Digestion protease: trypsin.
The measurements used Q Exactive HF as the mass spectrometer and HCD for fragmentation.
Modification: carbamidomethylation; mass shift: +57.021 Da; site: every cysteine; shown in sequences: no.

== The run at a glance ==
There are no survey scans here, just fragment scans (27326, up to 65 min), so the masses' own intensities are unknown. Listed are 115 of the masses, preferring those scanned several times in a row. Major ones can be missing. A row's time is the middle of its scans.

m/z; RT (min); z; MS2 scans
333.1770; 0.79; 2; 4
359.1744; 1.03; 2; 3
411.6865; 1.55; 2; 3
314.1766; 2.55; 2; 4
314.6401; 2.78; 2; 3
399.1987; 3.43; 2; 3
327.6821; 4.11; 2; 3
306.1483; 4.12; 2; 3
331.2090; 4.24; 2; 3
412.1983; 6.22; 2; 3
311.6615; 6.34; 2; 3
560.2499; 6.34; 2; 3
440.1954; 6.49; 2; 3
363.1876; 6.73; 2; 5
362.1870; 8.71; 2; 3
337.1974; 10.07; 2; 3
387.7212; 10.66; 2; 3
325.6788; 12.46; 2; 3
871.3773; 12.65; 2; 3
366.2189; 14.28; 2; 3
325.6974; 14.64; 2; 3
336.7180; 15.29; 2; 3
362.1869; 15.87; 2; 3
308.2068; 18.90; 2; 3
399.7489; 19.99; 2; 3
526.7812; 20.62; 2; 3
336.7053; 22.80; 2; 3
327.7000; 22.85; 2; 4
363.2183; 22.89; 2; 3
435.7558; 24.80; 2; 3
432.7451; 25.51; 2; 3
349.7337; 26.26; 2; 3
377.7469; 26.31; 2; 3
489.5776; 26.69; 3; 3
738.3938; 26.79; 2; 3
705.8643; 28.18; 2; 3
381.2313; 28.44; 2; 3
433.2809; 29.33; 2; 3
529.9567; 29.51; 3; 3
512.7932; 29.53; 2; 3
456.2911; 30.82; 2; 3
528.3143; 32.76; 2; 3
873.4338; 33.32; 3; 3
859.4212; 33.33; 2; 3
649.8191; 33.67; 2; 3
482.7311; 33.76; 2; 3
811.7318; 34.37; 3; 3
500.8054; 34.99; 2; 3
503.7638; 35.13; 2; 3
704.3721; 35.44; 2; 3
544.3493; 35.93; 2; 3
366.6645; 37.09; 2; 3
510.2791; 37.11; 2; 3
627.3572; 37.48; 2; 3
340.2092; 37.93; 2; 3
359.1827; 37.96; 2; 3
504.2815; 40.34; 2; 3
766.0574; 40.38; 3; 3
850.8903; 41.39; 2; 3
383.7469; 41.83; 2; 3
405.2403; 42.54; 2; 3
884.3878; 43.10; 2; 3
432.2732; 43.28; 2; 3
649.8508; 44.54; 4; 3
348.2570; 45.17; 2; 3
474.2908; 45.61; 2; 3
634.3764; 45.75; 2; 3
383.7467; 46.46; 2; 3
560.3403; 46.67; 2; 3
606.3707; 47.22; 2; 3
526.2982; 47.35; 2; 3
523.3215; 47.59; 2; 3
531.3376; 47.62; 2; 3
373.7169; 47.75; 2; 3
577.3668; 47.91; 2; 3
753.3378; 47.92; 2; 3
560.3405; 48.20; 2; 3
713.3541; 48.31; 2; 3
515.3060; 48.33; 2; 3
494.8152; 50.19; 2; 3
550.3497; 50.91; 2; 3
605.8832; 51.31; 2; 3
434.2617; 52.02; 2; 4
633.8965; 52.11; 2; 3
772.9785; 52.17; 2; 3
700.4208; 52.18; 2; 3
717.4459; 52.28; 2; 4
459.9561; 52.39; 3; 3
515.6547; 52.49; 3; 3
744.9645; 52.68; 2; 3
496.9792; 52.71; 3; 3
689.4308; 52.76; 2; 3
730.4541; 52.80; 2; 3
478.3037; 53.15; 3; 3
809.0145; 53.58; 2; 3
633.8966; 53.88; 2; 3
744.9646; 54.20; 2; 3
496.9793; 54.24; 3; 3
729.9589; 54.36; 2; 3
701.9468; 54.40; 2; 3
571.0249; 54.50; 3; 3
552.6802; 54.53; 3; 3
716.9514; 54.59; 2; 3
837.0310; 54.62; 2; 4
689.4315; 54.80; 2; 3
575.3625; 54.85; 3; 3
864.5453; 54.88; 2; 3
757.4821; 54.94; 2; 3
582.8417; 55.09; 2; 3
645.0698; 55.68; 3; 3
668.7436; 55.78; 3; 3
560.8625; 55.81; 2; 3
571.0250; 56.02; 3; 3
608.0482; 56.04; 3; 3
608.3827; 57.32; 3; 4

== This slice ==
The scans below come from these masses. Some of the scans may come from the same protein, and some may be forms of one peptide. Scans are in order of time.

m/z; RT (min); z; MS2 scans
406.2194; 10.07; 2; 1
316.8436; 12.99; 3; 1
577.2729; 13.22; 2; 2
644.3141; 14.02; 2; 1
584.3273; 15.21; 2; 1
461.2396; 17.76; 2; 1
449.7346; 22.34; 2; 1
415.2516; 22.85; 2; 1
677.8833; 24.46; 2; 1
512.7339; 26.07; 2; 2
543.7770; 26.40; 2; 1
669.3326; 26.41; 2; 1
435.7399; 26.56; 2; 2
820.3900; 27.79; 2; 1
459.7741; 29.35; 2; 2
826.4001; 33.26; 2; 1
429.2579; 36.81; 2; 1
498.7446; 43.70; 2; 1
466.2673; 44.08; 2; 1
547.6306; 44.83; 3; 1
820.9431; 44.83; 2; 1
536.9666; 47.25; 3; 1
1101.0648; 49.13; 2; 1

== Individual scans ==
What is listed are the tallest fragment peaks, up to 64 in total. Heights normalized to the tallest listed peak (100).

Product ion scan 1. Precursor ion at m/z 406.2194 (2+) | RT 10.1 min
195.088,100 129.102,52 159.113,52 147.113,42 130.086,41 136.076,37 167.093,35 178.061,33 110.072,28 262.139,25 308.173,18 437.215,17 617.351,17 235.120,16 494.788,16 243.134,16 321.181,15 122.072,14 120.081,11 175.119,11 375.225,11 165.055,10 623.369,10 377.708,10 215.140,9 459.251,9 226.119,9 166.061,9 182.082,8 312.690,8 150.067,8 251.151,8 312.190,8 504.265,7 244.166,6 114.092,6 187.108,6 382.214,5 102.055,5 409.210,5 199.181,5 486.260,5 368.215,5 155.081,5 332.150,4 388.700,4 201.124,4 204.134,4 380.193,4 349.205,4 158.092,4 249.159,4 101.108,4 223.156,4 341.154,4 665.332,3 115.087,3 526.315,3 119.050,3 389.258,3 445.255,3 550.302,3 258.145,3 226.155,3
Suggested sequence: GHIEIDK
Chance of being right: 0.99
Assignments: 101.108 immonium K, 102.055 immonium E, 110.072 immonium H, 129.102 y(1)-18, 130.086 y(1)-17, 147.113 y(1), 167.093 a(2), 195.088 b(2), 215.140 internal IE-28, 223.156 internal HI-28, 243.134 internal IE, 251.151 internal HI, 262.139 y(2), 308.173 b(3), 375.225 y(3), 377.708 y(6)^2+, 380.193 internal HIE, 437.215 b(4), 486.260 y(4)-18, 504.265 y(4), 550.302 b(5), 617.351 y(5), 665.332 b(6)

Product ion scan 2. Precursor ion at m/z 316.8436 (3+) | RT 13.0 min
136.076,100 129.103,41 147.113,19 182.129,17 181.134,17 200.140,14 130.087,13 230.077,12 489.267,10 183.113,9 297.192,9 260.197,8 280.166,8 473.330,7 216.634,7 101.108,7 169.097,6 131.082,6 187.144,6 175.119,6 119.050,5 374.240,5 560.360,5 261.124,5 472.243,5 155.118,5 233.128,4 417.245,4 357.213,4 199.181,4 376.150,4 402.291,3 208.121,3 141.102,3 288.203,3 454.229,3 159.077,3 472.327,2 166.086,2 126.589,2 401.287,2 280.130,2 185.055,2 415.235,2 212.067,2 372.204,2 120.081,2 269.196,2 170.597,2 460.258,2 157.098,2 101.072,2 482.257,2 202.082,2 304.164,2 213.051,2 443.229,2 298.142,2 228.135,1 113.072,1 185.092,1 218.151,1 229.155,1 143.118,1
Suggested sequence: KAPYDNLK
Chance of being right: 0.99
Assignments: 101.108 a(1), 129.103 y(1)-18, 130.087 y(1)-17, 136.076 immonium Y, 141.102 internal AP-28, 147.113 y(1), 169.097 internal AP, 182.129 b(2)-18, 183.113 b(2)-17, 200.140 b(2), 202.082 internal DN-28, 228.135 internal NL, 230.077 internal DN, 233.128 internal PY-28, 260.197 y(2), 261.124 internal PY, 269.196 a(3), 280.166 b(3)-17, 297.192 b(3), 357.213 y(3)-17, 374.240 y(3), 376.150 internal PYD, 443.229 b(4)-17, 460.258 b(4), 472.243 y(4)-17, 489.267 y(4)

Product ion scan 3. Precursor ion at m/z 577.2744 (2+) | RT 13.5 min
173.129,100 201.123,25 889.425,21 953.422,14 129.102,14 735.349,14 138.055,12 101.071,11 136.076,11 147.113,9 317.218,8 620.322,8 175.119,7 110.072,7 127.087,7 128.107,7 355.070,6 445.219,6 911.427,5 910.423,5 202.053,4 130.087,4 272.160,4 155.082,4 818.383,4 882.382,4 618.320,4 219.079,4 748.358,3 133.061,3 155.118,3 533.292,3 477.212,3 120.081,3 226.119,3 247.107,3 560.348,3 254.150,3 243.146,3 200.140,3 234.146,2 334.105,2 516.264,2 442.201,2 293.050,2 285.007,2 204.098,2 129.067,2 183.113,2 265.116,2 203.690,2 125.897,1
Suggested sequence: TVAM(+15.99)DSTDGLK
Chance of being right: 0.99
Assignments: 129.102 y(1)-18, 130.087 y(1)-17, 147.113 y(1), 173.129 a(2), 183.113 b(2)-18, 201.123 b(2), 219.079 internal AM(+15.99), 254.150 b(3)-18, 272.160 b(3), 317.218 y(3), 334.105 internal AM(+15.99)D, 445.219 y(9)-64^2+, 477.212 y(9)^2+, 516.264 y(5)-17, 533.292 y(5), 620.322 y(6), 735.349 y(7), 818.383 y(8)-64, 882.382 y(8), 889.425 y(9)-64, 953.422 y(9)

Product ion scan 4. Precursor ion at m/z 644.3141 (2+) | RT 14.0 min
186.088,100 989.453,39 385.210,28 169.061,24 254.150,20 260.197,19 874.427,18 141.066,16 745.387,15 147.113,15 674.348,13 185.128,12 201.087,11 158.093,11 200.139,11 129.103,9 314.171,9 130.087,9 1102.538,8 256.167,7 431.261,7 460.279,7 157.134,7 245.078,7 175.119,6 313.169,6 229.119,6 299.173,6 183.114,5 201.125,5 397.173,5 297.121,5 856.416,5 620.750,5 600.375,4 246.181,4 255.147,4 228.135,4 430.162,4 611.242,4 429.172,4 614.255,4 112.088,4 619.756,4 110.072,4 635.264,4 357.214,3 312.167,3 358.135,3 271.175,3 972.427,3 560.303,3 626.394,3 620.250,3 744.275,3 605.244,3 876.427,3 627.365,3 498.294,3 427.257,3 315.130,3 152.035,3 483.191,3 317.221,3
Suggested sequence: ANIDEANENAVK
Chance of being right: 0.99
Assignments: 129.103 y(1)-18, 130.087 y(1)-17, 147.113 y(1), 158.093 a(2), 169.061 b(2)-17, 186.088 b(2), 200.139 internal NI-28, 201.087 internal EA, 201.125 internal ID-28, 228.135 internal NI, 229.119 internal ID, 245.078 internal DE, 246.181 y(2), 271.175 a(3), 297.121 internal EAN-18, 299.173 b(3), 315.130 internal EAN, 317.221 y(3), 358.135 internal NEN, 397.173 b(4)-17, 429.172 internal ANEN, 431.261 y(4), 560.303 y(5), 674.348 y(6), 745.387 y(7), 856.416 y(8)-18, 874.427 y(8), 972.427 y(9)-17, 989.453 y(9), 1102.538 y(10)

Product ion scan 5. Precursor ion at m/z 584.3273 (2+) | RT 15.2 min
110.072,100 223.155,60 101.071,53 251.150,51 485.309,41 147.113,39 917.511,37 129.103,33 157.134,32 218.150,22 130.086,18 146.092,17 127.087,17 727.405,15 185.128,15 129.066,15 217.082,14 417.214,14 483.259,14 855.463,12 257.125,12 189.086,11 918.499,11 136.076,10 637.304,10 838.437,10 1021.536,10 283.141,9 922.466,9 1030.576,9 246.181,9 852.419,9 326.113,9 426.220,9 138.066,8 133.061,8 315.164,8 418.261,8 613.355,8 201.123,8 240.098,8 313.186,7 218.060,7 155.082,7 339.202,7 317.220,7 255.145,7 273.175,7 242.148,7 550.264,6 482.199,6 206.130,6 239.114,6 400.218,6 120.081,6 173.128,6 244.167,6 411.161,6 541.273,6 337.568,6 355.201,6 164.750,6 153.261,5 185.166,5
Suggested sequence: HLGNGASITAVK
Chance of being right: 0.99
Assignments: 101.071 internal GA-28, 110.072 immonium H, 129.066 internal GA, 129.103 y(1)-18, 130.086 y(1)-17, 147.113 y(1), 173.128 internal SI-28, 201.123 internal SI, 223.155 a(2), 246.181 y(2), 251.150 b(2), 317.220 y(3), 417.214 b(9)-18^2+, 418.261 y(4), 426.220 b(9)^2+, 550.264 b(6), 637.304 b(7), 917.511 y(10), 922.466 b(10), 1021.536 b(11), 1030.576 y(11)

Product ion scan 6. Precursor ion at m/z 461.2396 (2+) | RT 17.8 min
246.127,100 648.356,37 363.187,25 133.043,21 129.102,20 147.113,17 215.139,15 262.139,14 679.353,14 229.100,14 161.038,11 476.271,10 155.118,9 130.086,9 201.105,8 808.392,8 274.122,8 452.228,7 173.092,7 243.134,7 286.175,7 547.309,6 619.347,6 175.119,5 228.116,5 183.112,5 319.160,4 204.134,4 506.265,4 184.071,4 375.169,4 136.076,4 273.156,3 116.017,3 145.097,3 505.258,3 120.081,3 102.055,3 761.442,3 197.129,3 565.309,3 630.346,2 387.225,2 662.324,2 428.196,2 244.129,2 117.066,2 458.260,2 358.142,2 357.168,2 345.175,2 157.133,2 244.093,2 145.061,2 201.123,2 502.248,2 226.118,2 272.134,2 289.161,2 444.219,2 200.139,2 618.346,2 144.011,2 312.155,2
Suggested sequence: CITAITDK
Chance of being right: 0.99
Assignments: 129.102 y(1)-18, 130.086 y(1)-17, 133.043 a(1), 145.097 internal TA-28, 147.113 y(1), 173.092 internal TA, 197.129 internal IT-18, 215.139 internal IT, 244.129 y(2)-18, 246.127 a(2), 262.139 y(2), 274.122 b(2), 286.175 internal ITA, 345.175 y(3)-18, 363.187 y(3), 375.169 b(3), 387.225 internal TAIT, 428.196 b(4)-18, 452.228 precursor-18^2+, 458.260 y(4)-18, 476.271 y(4), 547.309 y(5), 630.346 y(6)-18, 648.356 y(6), 761.442 y(7)

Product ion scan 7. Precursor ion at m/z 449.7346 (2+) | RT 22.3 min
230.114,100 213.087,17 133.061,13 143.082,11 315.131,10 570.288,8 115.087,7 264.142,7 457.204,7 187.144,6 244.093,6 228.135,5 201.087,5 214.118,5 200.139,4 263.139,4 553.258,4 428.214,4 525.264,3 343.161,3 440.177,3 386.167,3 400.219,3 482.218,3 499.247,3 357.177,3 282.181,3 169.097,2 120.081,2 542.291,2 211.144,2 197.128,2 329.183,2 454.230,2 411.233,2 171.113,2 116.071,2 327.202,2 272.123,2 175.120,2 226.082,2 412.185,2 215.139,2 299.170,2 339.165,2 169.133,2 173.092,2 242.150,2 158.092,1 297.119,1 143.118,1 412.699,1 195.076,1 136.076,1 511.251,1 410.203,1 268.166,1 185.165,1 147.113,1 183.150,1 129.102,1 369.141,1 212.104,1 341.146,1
Suggested sequence: AAAENIVPN
Chance of being right: 0.99
Assignments: 115.087 a(2), 133.061 y(1), 143.082 b(2), 169.133 internal VP-28, 173.092 internal AE-28, 197.128 internal VP, 200.139 internal NI-28, 201.087 internal AE, 212.104 y(2)-18, 213.087 y(2)-17, 214.118 b(3), 226.082 internal EN-18, 228.135 internal NI, 230.114 y(2), 244.093 internal EN, 272.123 internal AAE, 297.119 internal AEN-18, 315.131 internal AEN, 327.202 internal NIV, 329.183 y(3), 339.165 internal ENI-18, 343.161 b(4), 357.177 internal ENI, 386.167 internal AAEN, 428.214 internal AENI, 440.177 b(5)-17, 457.204 b(5), 542.291 a(6), 553.258 b(6)-17, 570.288 b(6)

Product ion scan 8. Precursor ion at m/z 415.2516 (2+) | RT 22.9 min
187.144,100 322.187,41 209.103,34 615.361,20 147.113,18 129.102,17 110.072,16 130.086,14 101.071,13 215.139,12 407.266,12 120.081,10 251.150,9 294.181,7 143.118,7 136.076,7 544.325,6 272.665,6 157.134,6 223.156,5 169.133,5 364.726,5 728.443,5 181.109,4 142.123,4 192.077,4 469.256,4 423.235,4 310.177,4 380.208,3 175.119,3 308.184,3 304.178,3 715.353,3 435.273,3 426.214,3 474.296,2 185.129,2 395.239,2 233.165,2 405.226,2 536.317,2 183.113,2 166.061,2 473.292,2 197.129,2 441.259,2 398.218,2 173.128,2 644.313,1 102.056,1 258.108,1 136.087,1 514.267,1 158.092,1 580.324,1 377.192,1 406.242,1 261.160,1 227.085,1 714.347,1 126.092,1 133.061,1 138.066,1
Suggested sequence: TLAHLFK
Chance of being right: 0.99
Assignments: 110.072 immonium H, 120.081 immonium F, 129.102 y(1)-18, 130.086 y(1)-17, 147.113 y(1), 157.134 internal LA-28, 181.109 internal AH-28, 185.129 internal LA, 187.144 a(2), 197.129 b(2)-18, 209.103 internal AH, 215.139 b(2), 223.156 internal HL-28, 233.165 internal LF-28, 251.150 internal HL, 261.160 internal LF, 272.665 y(4)^2+, 294.181 y(2), 308.184 y(5)^2+, 322.187 internal LAH, 364.726 y(6)^2+, 395.239 a(4), 398.218 internal HLF, 405.226 b(4)-18, 406.242 precursor-18^2+, 407.266 y(3), 423.235 b(4), 435.273 internal LAHL, 469.256 internal AHLF, 536.317 b(5), 544.325 y(4), 615.361 y(5), 728.443 y(6)

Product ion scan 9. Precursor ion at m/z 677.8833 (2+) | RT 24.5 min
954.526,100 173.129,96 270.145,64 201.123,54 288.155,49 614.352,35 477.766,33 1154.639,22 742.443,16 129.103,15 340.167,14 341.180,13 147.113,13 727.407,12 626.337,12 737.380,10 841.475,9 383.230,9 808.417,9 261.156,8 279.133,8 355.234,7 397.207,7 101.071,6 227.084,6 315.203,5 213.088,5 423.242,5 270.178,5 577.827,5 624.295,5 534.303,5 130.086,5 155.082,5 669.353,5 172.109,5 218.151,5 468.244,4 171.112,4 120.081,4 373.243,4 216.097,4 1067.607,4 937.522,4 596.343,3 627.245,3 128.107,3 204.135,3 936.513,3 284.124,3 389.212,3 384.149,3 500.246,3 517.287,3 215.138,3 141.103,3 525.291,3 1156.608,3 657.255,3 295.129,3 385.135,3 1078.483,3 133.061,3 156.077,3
Suggested sequence: TVSIPDKPGELAK
Chance of being right: 0.99
Assignments: 129.103 y(1)-18, 130.086 y(1)-17, 147.113 y(1), 155.082 internal PG, 173.129 a(2), 201.123 b(2), 213.088 internal PD, 218.151 y(2), 270.145 b(3)-18, 284.124 internal PGE, 288.155 b(3), 341.180 internal PDK, 383.230 b(4)-18, 397.207 internal PGEL, 468.244 internal PGELA, 477.766 y(9)^2+, 534.303 y(10)^2+, 577.827 y(11)^2+, 596.343 y(6)-18, 614.352 y(6), 624.295 internal PDKPGE, 742.443 y(7), 936.513 y(9)-18, 937.522 y(9)-18 isotope, 954.526 y(9), 1067.607 y(10), 1154.639 y(11)

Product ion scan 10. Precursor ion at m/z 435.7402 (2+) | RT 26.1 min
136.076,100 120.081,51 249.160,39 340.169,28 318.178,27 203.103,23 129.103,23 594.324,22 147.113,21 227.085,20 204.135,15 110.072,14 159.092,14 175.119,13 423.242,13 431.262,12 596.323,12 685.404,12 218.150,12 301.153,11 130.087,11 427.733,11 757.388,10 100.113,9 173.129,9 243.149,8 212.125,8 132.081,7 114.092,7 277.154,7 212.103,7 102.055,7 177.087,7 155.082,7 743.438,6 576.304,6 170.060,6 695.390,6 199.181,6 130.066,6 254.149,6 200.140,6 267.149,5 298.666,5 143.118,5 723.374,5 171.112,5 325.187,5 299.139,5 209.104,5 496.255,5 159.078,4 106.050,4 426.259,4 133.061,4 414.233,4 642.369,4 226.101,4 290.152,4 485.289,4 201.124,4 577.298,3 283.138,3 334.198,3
Suggested sequence: LYYLNGK
Chance of being right: 0.99
Assignments: 129.103 y(1)-18, 130.087 y(1)-17, 136.076 immonium Y, 147.113 y(1), 204.135 y(2), 249.160 a(2), 277.154 b(2), 301.153 y(3)-17, 318.178 y(3), 414.233 y(4)-17, 431.262 y(4), 577.298 y(5)-17, 594.324 y(5), 757.388 y(6)

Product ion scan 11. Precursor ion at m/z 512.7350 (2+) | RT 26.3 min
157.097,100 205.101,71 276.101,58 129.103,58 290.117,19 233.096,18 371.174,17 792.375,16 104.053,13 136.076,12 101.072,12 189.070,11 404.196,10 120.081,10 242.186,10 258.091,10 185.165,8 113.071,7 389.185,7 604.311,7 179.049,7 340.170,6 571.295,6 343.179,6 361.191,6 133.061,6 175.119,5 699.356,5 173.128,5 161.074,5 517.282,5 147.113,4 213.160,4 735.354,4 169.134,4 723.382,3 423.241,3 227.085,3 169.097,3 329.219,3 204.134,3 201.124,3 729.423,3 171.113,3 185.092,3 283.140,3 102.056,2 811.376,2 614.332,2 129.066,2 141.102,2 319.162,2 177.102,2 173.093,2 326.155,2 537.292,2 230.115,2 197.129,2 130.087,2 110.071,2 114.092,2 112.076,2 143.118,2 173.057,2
Suggested sequence: TMGMSLKPC
Chance of being right: 0.99
Assignments: 104.053 immonium M, 179.049 y(1), 205.101 a(2), 233.096 b(2), 258.091 y(2)-18, 276.101 y(2), 290.117 b(3), 329.219 internal SLK, 389.185 internal GMSL, 404.196 y(3), 517.282 y(4), 604.311 y(5), 735.354 y(6), 792.375 y(7)

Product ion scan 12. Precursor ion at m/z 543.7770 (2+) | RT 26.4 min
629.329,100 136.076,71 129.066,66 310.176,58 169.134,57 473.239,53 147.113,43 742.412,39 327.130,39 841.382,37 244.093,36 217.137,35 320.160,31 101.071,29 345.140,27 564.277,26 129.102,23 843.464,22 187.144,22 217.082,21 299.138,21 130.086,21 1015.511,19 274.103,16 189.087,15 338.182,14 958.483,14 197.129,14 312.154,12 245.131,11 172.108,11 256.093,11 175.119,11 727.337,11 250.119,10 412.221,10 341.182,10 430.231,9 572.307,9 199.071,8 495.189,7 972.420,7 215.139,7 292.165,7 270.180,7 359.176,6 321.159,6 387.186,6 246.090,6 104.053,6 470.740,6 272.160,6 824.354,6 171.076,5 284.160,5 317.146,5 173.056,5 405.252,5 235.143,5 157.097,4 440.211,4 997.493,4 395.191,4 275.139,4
Suggested sequence: AGDTIGVYYK
Chance of being right: 0.99
Assignments: 101.071 a(2), 129.066 b(2), 129.102 y(1)-18, 130.086 y(1)-17, 136.076 immonium Y, 147.113 y(1), 157.097 internal GV, 173.056 internal GD, 187.144 internal TI-28, 189.087 internal DT-28, 197.129 internal TI-18, 199.071 internal DT-18, 215.139 internal TI, 217.082 internal DT, 244.093 b(3), 256.093 internal GDT-18, 270.180 internal IGV, 272.160 internal TIG, 274.103 internal GDT, 292.165 y(2)-18, 310.176 y(2), 317.146 a(4), 320.160 internal GVY, 327.130 b(4)-18, 345.140 b(4), 387.186 internal GDTI, 440.211 b(5)-18, 470.740 y(8)-18^2+, 473.239 y(3), 572.307 y(4), 629.329 y(5), 742.412 y(6), 843.464 y(7), 958.483 y(8), 997.493 y(9)-18, 1015.511 y(9)

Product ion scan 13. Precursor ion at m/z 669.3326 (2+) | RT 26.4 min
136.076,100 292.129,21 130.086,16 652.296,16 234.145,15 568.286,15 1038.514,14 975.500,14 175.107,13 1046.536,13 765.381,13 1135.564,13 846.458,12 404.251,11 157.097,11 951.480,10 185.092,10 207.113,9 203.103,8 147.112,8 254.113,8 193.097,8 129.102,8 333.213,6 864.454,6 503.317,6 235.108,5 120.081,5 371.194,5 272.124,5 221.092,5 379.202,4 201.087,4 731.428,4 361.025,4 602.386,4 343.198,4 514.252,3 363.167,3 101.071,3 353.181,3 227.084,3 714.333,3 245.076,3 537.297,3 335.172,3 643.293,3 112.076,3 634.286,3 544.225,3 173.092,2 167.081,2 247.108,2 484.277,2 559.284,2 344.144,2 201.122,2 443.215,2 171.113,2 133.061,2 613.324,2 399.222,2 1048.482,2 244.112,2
Suggested sequence: TTPSSVLGTDTMK
Chance of being right: 0.99
Assignments: 129.102 y(1)-18, 130.086 y(1)-17, 147.112 y(1), 175.107 a(2), 185.092 b(2)-18, 203.103 b(2), 254.113 internal PSS-18, 272.124 internal PSS, 371.194 internal PSSV, 379.202 y(3), 484.277 internal PSSVL, 559.284 y(11)-18^2+, 568.286 y(11)^2+, 634.286 y(6)-18, 652.296 y(6), 765.381 y(7), 864.454 y(8), 951.480 y(9), 1038.514 y(10), 1135.564 y(11)

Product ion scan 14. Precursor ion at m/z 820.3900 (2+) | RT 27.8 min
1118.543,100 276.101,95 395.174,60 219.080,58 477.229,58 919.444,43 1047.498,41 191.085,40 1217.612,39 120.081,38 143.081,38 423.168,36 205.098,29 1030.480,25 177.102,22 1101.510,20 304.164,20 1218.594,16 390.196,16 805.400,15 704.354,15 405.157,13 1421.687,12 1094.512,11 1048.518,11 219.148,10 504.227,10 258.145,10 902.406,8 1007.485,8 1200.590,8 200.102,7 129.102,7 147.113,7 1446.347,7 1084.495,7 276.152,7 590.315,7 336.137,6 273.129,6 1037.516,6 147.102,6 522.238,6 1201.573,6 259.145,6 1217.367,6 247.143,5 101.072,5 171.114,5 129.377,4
Suggested sequence: unidentified

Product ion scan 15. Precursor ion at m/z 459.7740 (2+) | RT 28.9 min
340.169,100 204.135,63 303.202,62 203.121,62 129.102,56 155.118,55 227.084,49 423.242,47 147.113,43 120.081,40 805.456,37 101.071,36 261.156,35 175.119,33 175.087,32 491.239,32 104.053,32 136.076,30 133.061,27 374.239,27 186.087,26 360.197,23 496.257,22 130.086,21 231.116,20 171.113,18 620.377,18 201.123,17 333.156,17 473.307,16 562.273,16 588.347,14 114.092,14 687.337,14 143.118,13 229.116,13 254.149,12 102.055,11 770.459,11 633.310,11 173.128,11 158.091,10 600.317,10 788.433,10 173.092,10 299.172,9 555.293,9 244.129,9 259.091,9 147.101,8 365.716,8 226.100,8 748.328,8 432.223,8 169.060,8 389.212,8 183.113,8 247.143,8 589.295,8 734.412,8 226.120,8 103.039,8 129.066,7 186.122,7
Suggested sequence: IGQFVLNK
Chance of being right: 0.99
Assignments: 101.071 immonium Q, 120.081 immonium F, 129.102 y(1)-18, 130.086 y(1)-17, 143.118 a(2), 147.113 y(1), 171.113 b(2), 244.129 y(2)-17, 261.156 y(2), 299.172 b(3), 333.156 internal GQF, 374.239 y(3), 432.223 internal GQFV, 473.307 y(4), 620.377 y(5), 788.433 y(7)-17, 805.456 y(7)

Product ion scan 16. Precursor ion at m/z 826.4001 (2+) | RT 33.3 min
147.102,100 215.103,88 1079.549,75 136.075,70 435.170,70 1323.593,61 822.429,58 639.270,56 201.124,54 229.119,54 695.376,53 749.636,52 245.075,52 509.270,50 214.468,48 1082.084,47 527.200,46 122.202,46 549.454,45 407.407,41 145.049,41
Suggested sequence: VDIDEQEELAAQYK isolated at M+1
Chance of being right: 0.85
Assignments: 136.075 immonium Y, 215.103 b(2), 509.270 y(4), 822.429 y(7), 1079.549 y(9), 1323.593 y(11)

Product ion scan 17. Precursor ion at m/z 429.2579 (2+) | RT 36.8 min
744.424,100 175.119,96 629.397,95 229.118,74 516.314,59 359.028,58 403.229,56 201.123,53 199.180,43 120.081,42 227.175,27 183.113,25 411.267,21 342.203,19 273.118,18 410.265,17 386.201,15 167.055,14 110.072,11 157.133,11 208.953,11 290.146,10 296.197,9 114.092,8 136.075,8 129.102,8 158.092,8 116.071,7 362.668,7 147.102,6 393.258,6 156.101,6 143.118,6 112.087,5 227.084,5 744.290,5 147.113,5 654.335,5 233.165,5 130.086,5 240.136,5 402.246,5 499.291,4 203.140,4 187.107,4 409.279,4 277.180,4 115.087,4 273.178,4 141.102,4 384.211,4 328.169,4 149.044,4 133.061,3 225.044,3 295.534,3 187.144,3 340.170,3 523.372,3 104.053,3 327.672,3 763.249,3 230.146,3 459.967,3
Suggested sequence: IDLILDR
Chance of being right: 0.70
Other possibilities: IDLLLDR, 0.30
These differ only by I and L, which have the same mass.
Assignments, assuming the first: 112.087 immonium R-17, 158.092 y(1)-17, 175.119 y(1), 199.180 internal LI-28, 201.123 a(2), 227.175 internal LI, 229.118 b(2), 273.118 y(2)-17, 290.146 y(2), 342.203 b(3), 386.201 y(3)-17, 403.229 y(3), 499.291 y(4)-17, 516.314 y(4), 629.397 y(5), 744.424 y(6)

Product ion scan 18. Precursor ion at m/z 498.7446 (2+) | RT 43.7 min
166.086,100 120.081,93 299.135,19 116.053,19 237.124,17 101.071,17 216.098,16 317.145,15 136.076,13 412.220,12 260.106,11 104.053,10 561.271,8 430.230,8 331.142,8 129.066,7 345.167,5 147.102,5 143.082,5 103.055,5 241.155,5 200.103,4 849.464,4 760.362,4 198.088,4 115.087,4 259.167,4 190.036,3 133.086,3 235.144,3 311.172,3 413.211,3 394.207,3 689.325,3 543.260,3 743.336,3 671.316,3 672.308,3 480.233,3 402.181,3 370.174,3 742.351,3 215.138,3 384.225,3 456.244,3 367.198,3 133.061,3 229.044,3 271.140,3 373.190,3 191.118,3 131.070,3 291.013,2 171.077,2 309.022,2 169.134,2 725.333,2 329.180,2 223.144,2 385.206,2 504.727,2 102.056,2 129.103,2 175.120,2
Suggested sequence: TNTIMQAAF
Chance of being right: 0.99
Assignments: 101.071 immonium Q, 104.053 immonium M, 115.087 internal AA-28, 120.081 immonium F, 143.082 internal AA, 166.086 y(1), 198.088 b(2)-18, 200.103 internal QA, 215.138 internal TI, 216.098 b(2), 237.124 y(2), 260.106 internal MQ, 271.140 internal QAA, 299.135 b(3)-18, 311.172 internal NTI-18, 317.145 b(3), 329.180 internal NTI, 331.142 internal MQA, 373.190 internal IMQ, 402.181 internal MQAA, 412.220 b(4)-18, 430.230 b(4), 543.260 b(5)-18, 561.271 b(5), 671.316 b(6)-18, 672.308 b(6)-17, 689.325 b(6), 742.351 b(7)-18, 743.336 b(7)-17, 760.362 b(7)

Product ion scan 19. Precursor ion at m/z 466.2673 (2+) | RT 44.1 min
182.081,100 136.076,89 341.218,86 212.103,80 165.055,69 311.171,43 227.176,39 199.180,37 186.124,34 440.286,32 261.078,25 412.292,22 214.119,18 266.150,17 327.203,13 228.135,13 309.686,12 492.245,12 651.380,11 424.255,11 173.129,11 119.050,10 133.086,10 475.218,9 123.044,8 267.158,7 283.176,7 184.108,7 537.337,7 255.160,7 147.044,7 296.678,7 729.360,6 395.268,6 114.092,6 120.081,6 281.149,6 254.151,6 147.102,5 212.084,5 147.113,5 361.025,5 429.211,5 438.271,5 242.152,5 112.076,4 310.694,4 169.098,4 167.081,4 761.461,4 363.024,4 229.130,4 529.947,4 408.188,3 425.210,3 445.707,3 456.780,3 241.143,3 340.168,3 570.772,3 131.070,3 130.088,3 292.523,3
Suggested sequence: ILNVPNVY
Chance of being right: 0.99
Assignments: 136.076 immonium Y, 182.081 y(1), 184.108 internal PN-28, 186.124 internal NV-28, 199.180 a(2), 212.103 internal PN, 214.119 internal NV, 227.176 b(2), 228.135 internal LN, 281.149 y(2), 311.171 internal NVP, 327.203 internal LNV, 341.218 b(3), 412.292 a(4), 424.255 internal LNVP, 440.286 b(4), 475.218 y(4)-17, 492.245 y(4), 537.337 b(5), 651.380 b(6)

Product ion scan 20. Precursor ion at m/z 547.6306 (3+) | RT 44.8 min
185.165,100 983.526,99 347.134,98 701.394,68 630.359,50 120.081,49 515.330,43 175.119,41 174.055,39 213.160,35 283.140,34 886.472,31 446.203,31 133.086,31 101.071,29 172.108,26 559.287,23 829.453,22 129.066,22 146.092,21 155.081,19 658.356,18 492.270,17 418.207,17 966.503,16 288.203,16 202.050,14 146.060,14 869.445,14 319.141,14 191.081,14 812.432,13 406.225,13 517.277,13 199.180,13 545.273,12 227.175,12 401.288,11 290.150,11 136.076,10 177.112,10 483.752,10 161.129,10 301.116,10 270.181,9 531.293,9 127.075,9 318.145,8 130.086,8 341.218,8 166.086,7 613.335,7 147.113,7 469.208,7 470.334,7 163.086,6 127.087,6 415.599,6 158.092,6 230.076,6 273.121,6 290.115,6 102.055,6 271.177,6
Suggested sequence: IVGAW(+31.99)VPGQADNLLR
Chance of being right: 0.90
Assignments: 101.071 immonium Q, 127.087 internal PG-28, 129.066 internal GA, 155.081 internal PG, 158.092 y(1)-17, 175.119 y(1), 185.165 a(2), 199.180 internal LL-28, 213.160 b(2), 227.175 internal LL, 230.076 internal DN, 270.181 b(3), 271.177 y(2)-17, 283.140 internal PGQ, 288.203 y(2), 290.115 internal AW(+31.99), 290.150 internal W(+31.99)V-28, 301.116 internal ADN, 318.145 internal W(+31.99)V, 341.218 b(4), 347.134 internal GAW(+31.99), 401.288 y(3), 406.225 y(7)-18^2+, 446.203 internal VGAW(+31.99), 469.208 internal PGQAD, 483.752 y(9)-17^2+, 492.270 y(9)^2+, 515.330 y(4), 531.293 a(5), 559.287 b(5), 613.335 y(5)-17, 630.359 y(5), 658.356 b(6), 701.394 y(6), 812.432 b(8), 829.453 y(7), 869.445 y(8)-17, 886.472 y(8), 966.503 y(9)-17, 983.526 y(9)

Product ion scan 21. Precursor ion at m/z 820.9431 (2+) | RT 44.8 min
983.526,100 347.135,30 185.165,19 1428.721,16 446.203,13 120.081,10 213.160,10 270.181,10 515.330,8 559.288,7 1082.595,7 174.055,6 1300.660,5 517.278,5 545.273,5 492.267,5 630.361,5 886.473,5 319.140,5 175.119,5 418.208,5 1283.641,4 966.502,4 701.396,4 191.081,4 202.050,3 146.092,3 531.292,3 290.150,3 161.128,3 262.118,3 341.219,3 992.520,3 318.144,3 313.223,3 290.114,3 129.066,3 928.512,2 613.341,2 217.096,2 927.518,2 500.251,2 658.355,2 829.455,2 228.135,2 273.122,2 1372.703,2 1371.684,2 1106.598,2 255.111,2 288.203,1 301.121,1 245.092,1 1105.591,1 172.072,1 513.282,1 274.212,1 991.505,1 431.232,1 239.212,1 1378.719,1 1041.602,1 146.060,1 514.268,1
The same neutral mass as scan 20, in a different charge state and at about the same time. Recurring here: that scan's y(2), y(4), y(5), y(6), y(7), y(8), y(9) and y(9)^2+.
Suggested sequence: IVGAW(+31.99)VPGQADNLLR
Chance of being right: 0.90
Assignments: 129.066 internal GA, 175.119 y(1), 185.165 a(2), 213.160 b(2), 228.135 internal NL, 262.118 internal AW(+31.99)-28, 270.181 b(3), 288.203 y(2), 290.114 internal AW(+31.99), 290.150 internal W(+31.99)V-28, 313.223 a(4), 318.144 internal W(+31.99)V, 341.219 b(4), 347.135 internal GAW(+31.99), 446.203 internal VGAW(+31.99), 492.267 y(9)^2+, 515.330 y(4), 531.292 a(5), 559.288 b(5), 630.361 y(5), 658.355 b(6), 701.396 y(6), 829.455 y(7), 886.473 y(8), 966.502 y(9)-17, 983.526 y(9), 1082.595 y(10), 1283.641 y(11)-17, 1300.660 y(11), 1428.721 y(13)

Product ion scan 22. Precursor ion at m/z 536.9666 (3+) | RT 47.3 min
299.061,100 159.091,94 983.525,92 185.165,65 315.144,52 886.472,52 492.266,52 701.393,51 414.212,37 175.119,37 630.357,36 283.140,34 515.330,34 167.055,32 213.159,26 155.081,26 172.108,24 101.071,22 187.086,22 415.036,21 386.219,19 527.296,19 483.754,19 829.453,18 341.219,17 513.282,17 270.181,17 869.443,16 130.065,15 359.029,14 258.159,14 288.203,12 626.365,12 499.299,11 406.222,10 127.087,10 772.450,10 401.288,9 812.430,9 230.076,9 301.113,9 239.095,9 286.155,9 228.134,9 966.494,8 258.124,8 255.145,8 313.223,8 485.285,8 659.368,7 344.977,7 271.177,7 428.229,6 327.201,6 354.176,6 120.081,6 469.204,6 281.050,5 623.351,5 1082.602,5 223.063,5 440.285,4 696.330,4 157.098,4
Compared with scan 20, the neutral mass is about 31.99 Da lighter. Recurring here: scan 20's y(3), y(4), y(5), y(6), y(7), y(8), y(9) and y(9)^2+. Shifted by that mass: that scan's b(5) to 527.296, b(6) to 626.365.
Suggested sequence: IVGAWVPGQADNLLR
Chance of being right: 0.99
Assignments: 101.071 immonium Q, 127.087 internal PG-28, 155.081 internal PG, 157.098 internal VG, 159.091 immonium W, 175.119 y(1), 185.165 a(2), 213.159 b(2), 228.134 internal NL, 230.076 internal DN, 258.124 internal AW, 258.159 internal WV-28, 270.181 b(3), 271.177 y(2)-17, 283.140 internal PGQ, 286.155 internal WV, 288.203 y(2), 301.113 internal ADN, 313.223 a(4), 315.144 internal GAW, 341.219 b(4), 354.176 internal PGQA, 401.288 y(3), 406.222 y(7)-18^2+, 414.212 internal VGAW, 469.204 internal PGQAD, 483.754 y(9)-17^2+, 492.266 y(9)^2+, 499.299 a(5), 515.330 y(4), 527.296 b(5), 626.365 b(6), 630.357 y(5), 701.393 y(6), 812.430 y(7)-17, 829.453 y(7), 869.443 y(8)-17, 886.472 y(8), 966.494 y(9)-17, 983.525 y(9), 1082.602 y(10)

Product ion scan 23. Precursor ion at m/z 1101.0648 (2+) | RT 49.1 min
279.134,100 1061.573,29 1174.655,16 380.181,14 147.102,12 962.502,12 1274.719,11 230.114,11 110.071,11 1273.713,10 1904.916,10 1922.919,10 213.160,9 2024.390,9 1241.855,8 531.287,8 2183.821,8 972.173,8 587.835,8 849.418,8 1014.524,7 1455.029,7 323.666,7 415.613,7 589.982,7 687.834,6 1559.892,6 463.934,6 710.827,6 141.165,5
Suggested sequence: IAHTNPNTLVIVDNTFATPY
Chance of being right: 0.90
Assignments: 110.071 immonium H, 213.160 internal LV, 279.134 y(2), 380.181 y(3), 531.287 b(10)^2+, 587.835 b(11)^2+, 849.418 b(8), 962.502 b(9), 1061.573 b(10), 1174.655 b(11), 1273.713 b(12), 1274.719 b(12) isotope

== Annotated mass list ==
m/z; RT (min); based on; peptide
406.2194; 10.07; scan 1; GHIEIDK
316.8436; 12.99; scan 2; KAPYDNLK
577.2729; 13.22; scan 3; TVAM(+15.99)DSTDGLK
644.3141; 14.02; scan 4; ANIDEANENAVK
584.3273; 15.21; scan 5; HLGNGASITAVK
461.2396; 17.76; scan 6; CITAITDK
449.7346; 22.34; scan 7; AAAENIVPN
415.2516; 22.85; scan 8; TLAHLFK
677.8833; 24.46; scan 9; TVSIPDKPGELAK
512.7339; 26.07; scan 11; TMGMSLKPC
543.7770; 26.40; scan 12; AGDTIGVYYK
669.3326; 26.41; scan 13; TTPSSVLGTDTMK
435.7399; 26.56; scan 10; LYYLNGK
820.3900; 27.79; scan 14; unknown
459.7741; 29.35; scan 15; IGQFVLNK
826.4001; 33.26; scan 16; VDIDEQEELAAQYK isolated at M+1
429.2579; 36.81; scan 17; IDLILDR (I or L uncertain)
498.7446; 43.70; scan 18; TNTIMQAAF
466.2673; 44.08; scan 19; ILNVPNVY
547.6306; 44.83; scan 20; IVGAW(+31.99)VPGQADNLLR
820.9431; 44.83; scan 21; IVGAW(+31.99)VPGQADNLLR
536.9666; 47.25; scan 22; IVGAWVPGQADNLLR
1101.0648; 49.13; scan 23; IAHTNPNTLVIVDNTFATPY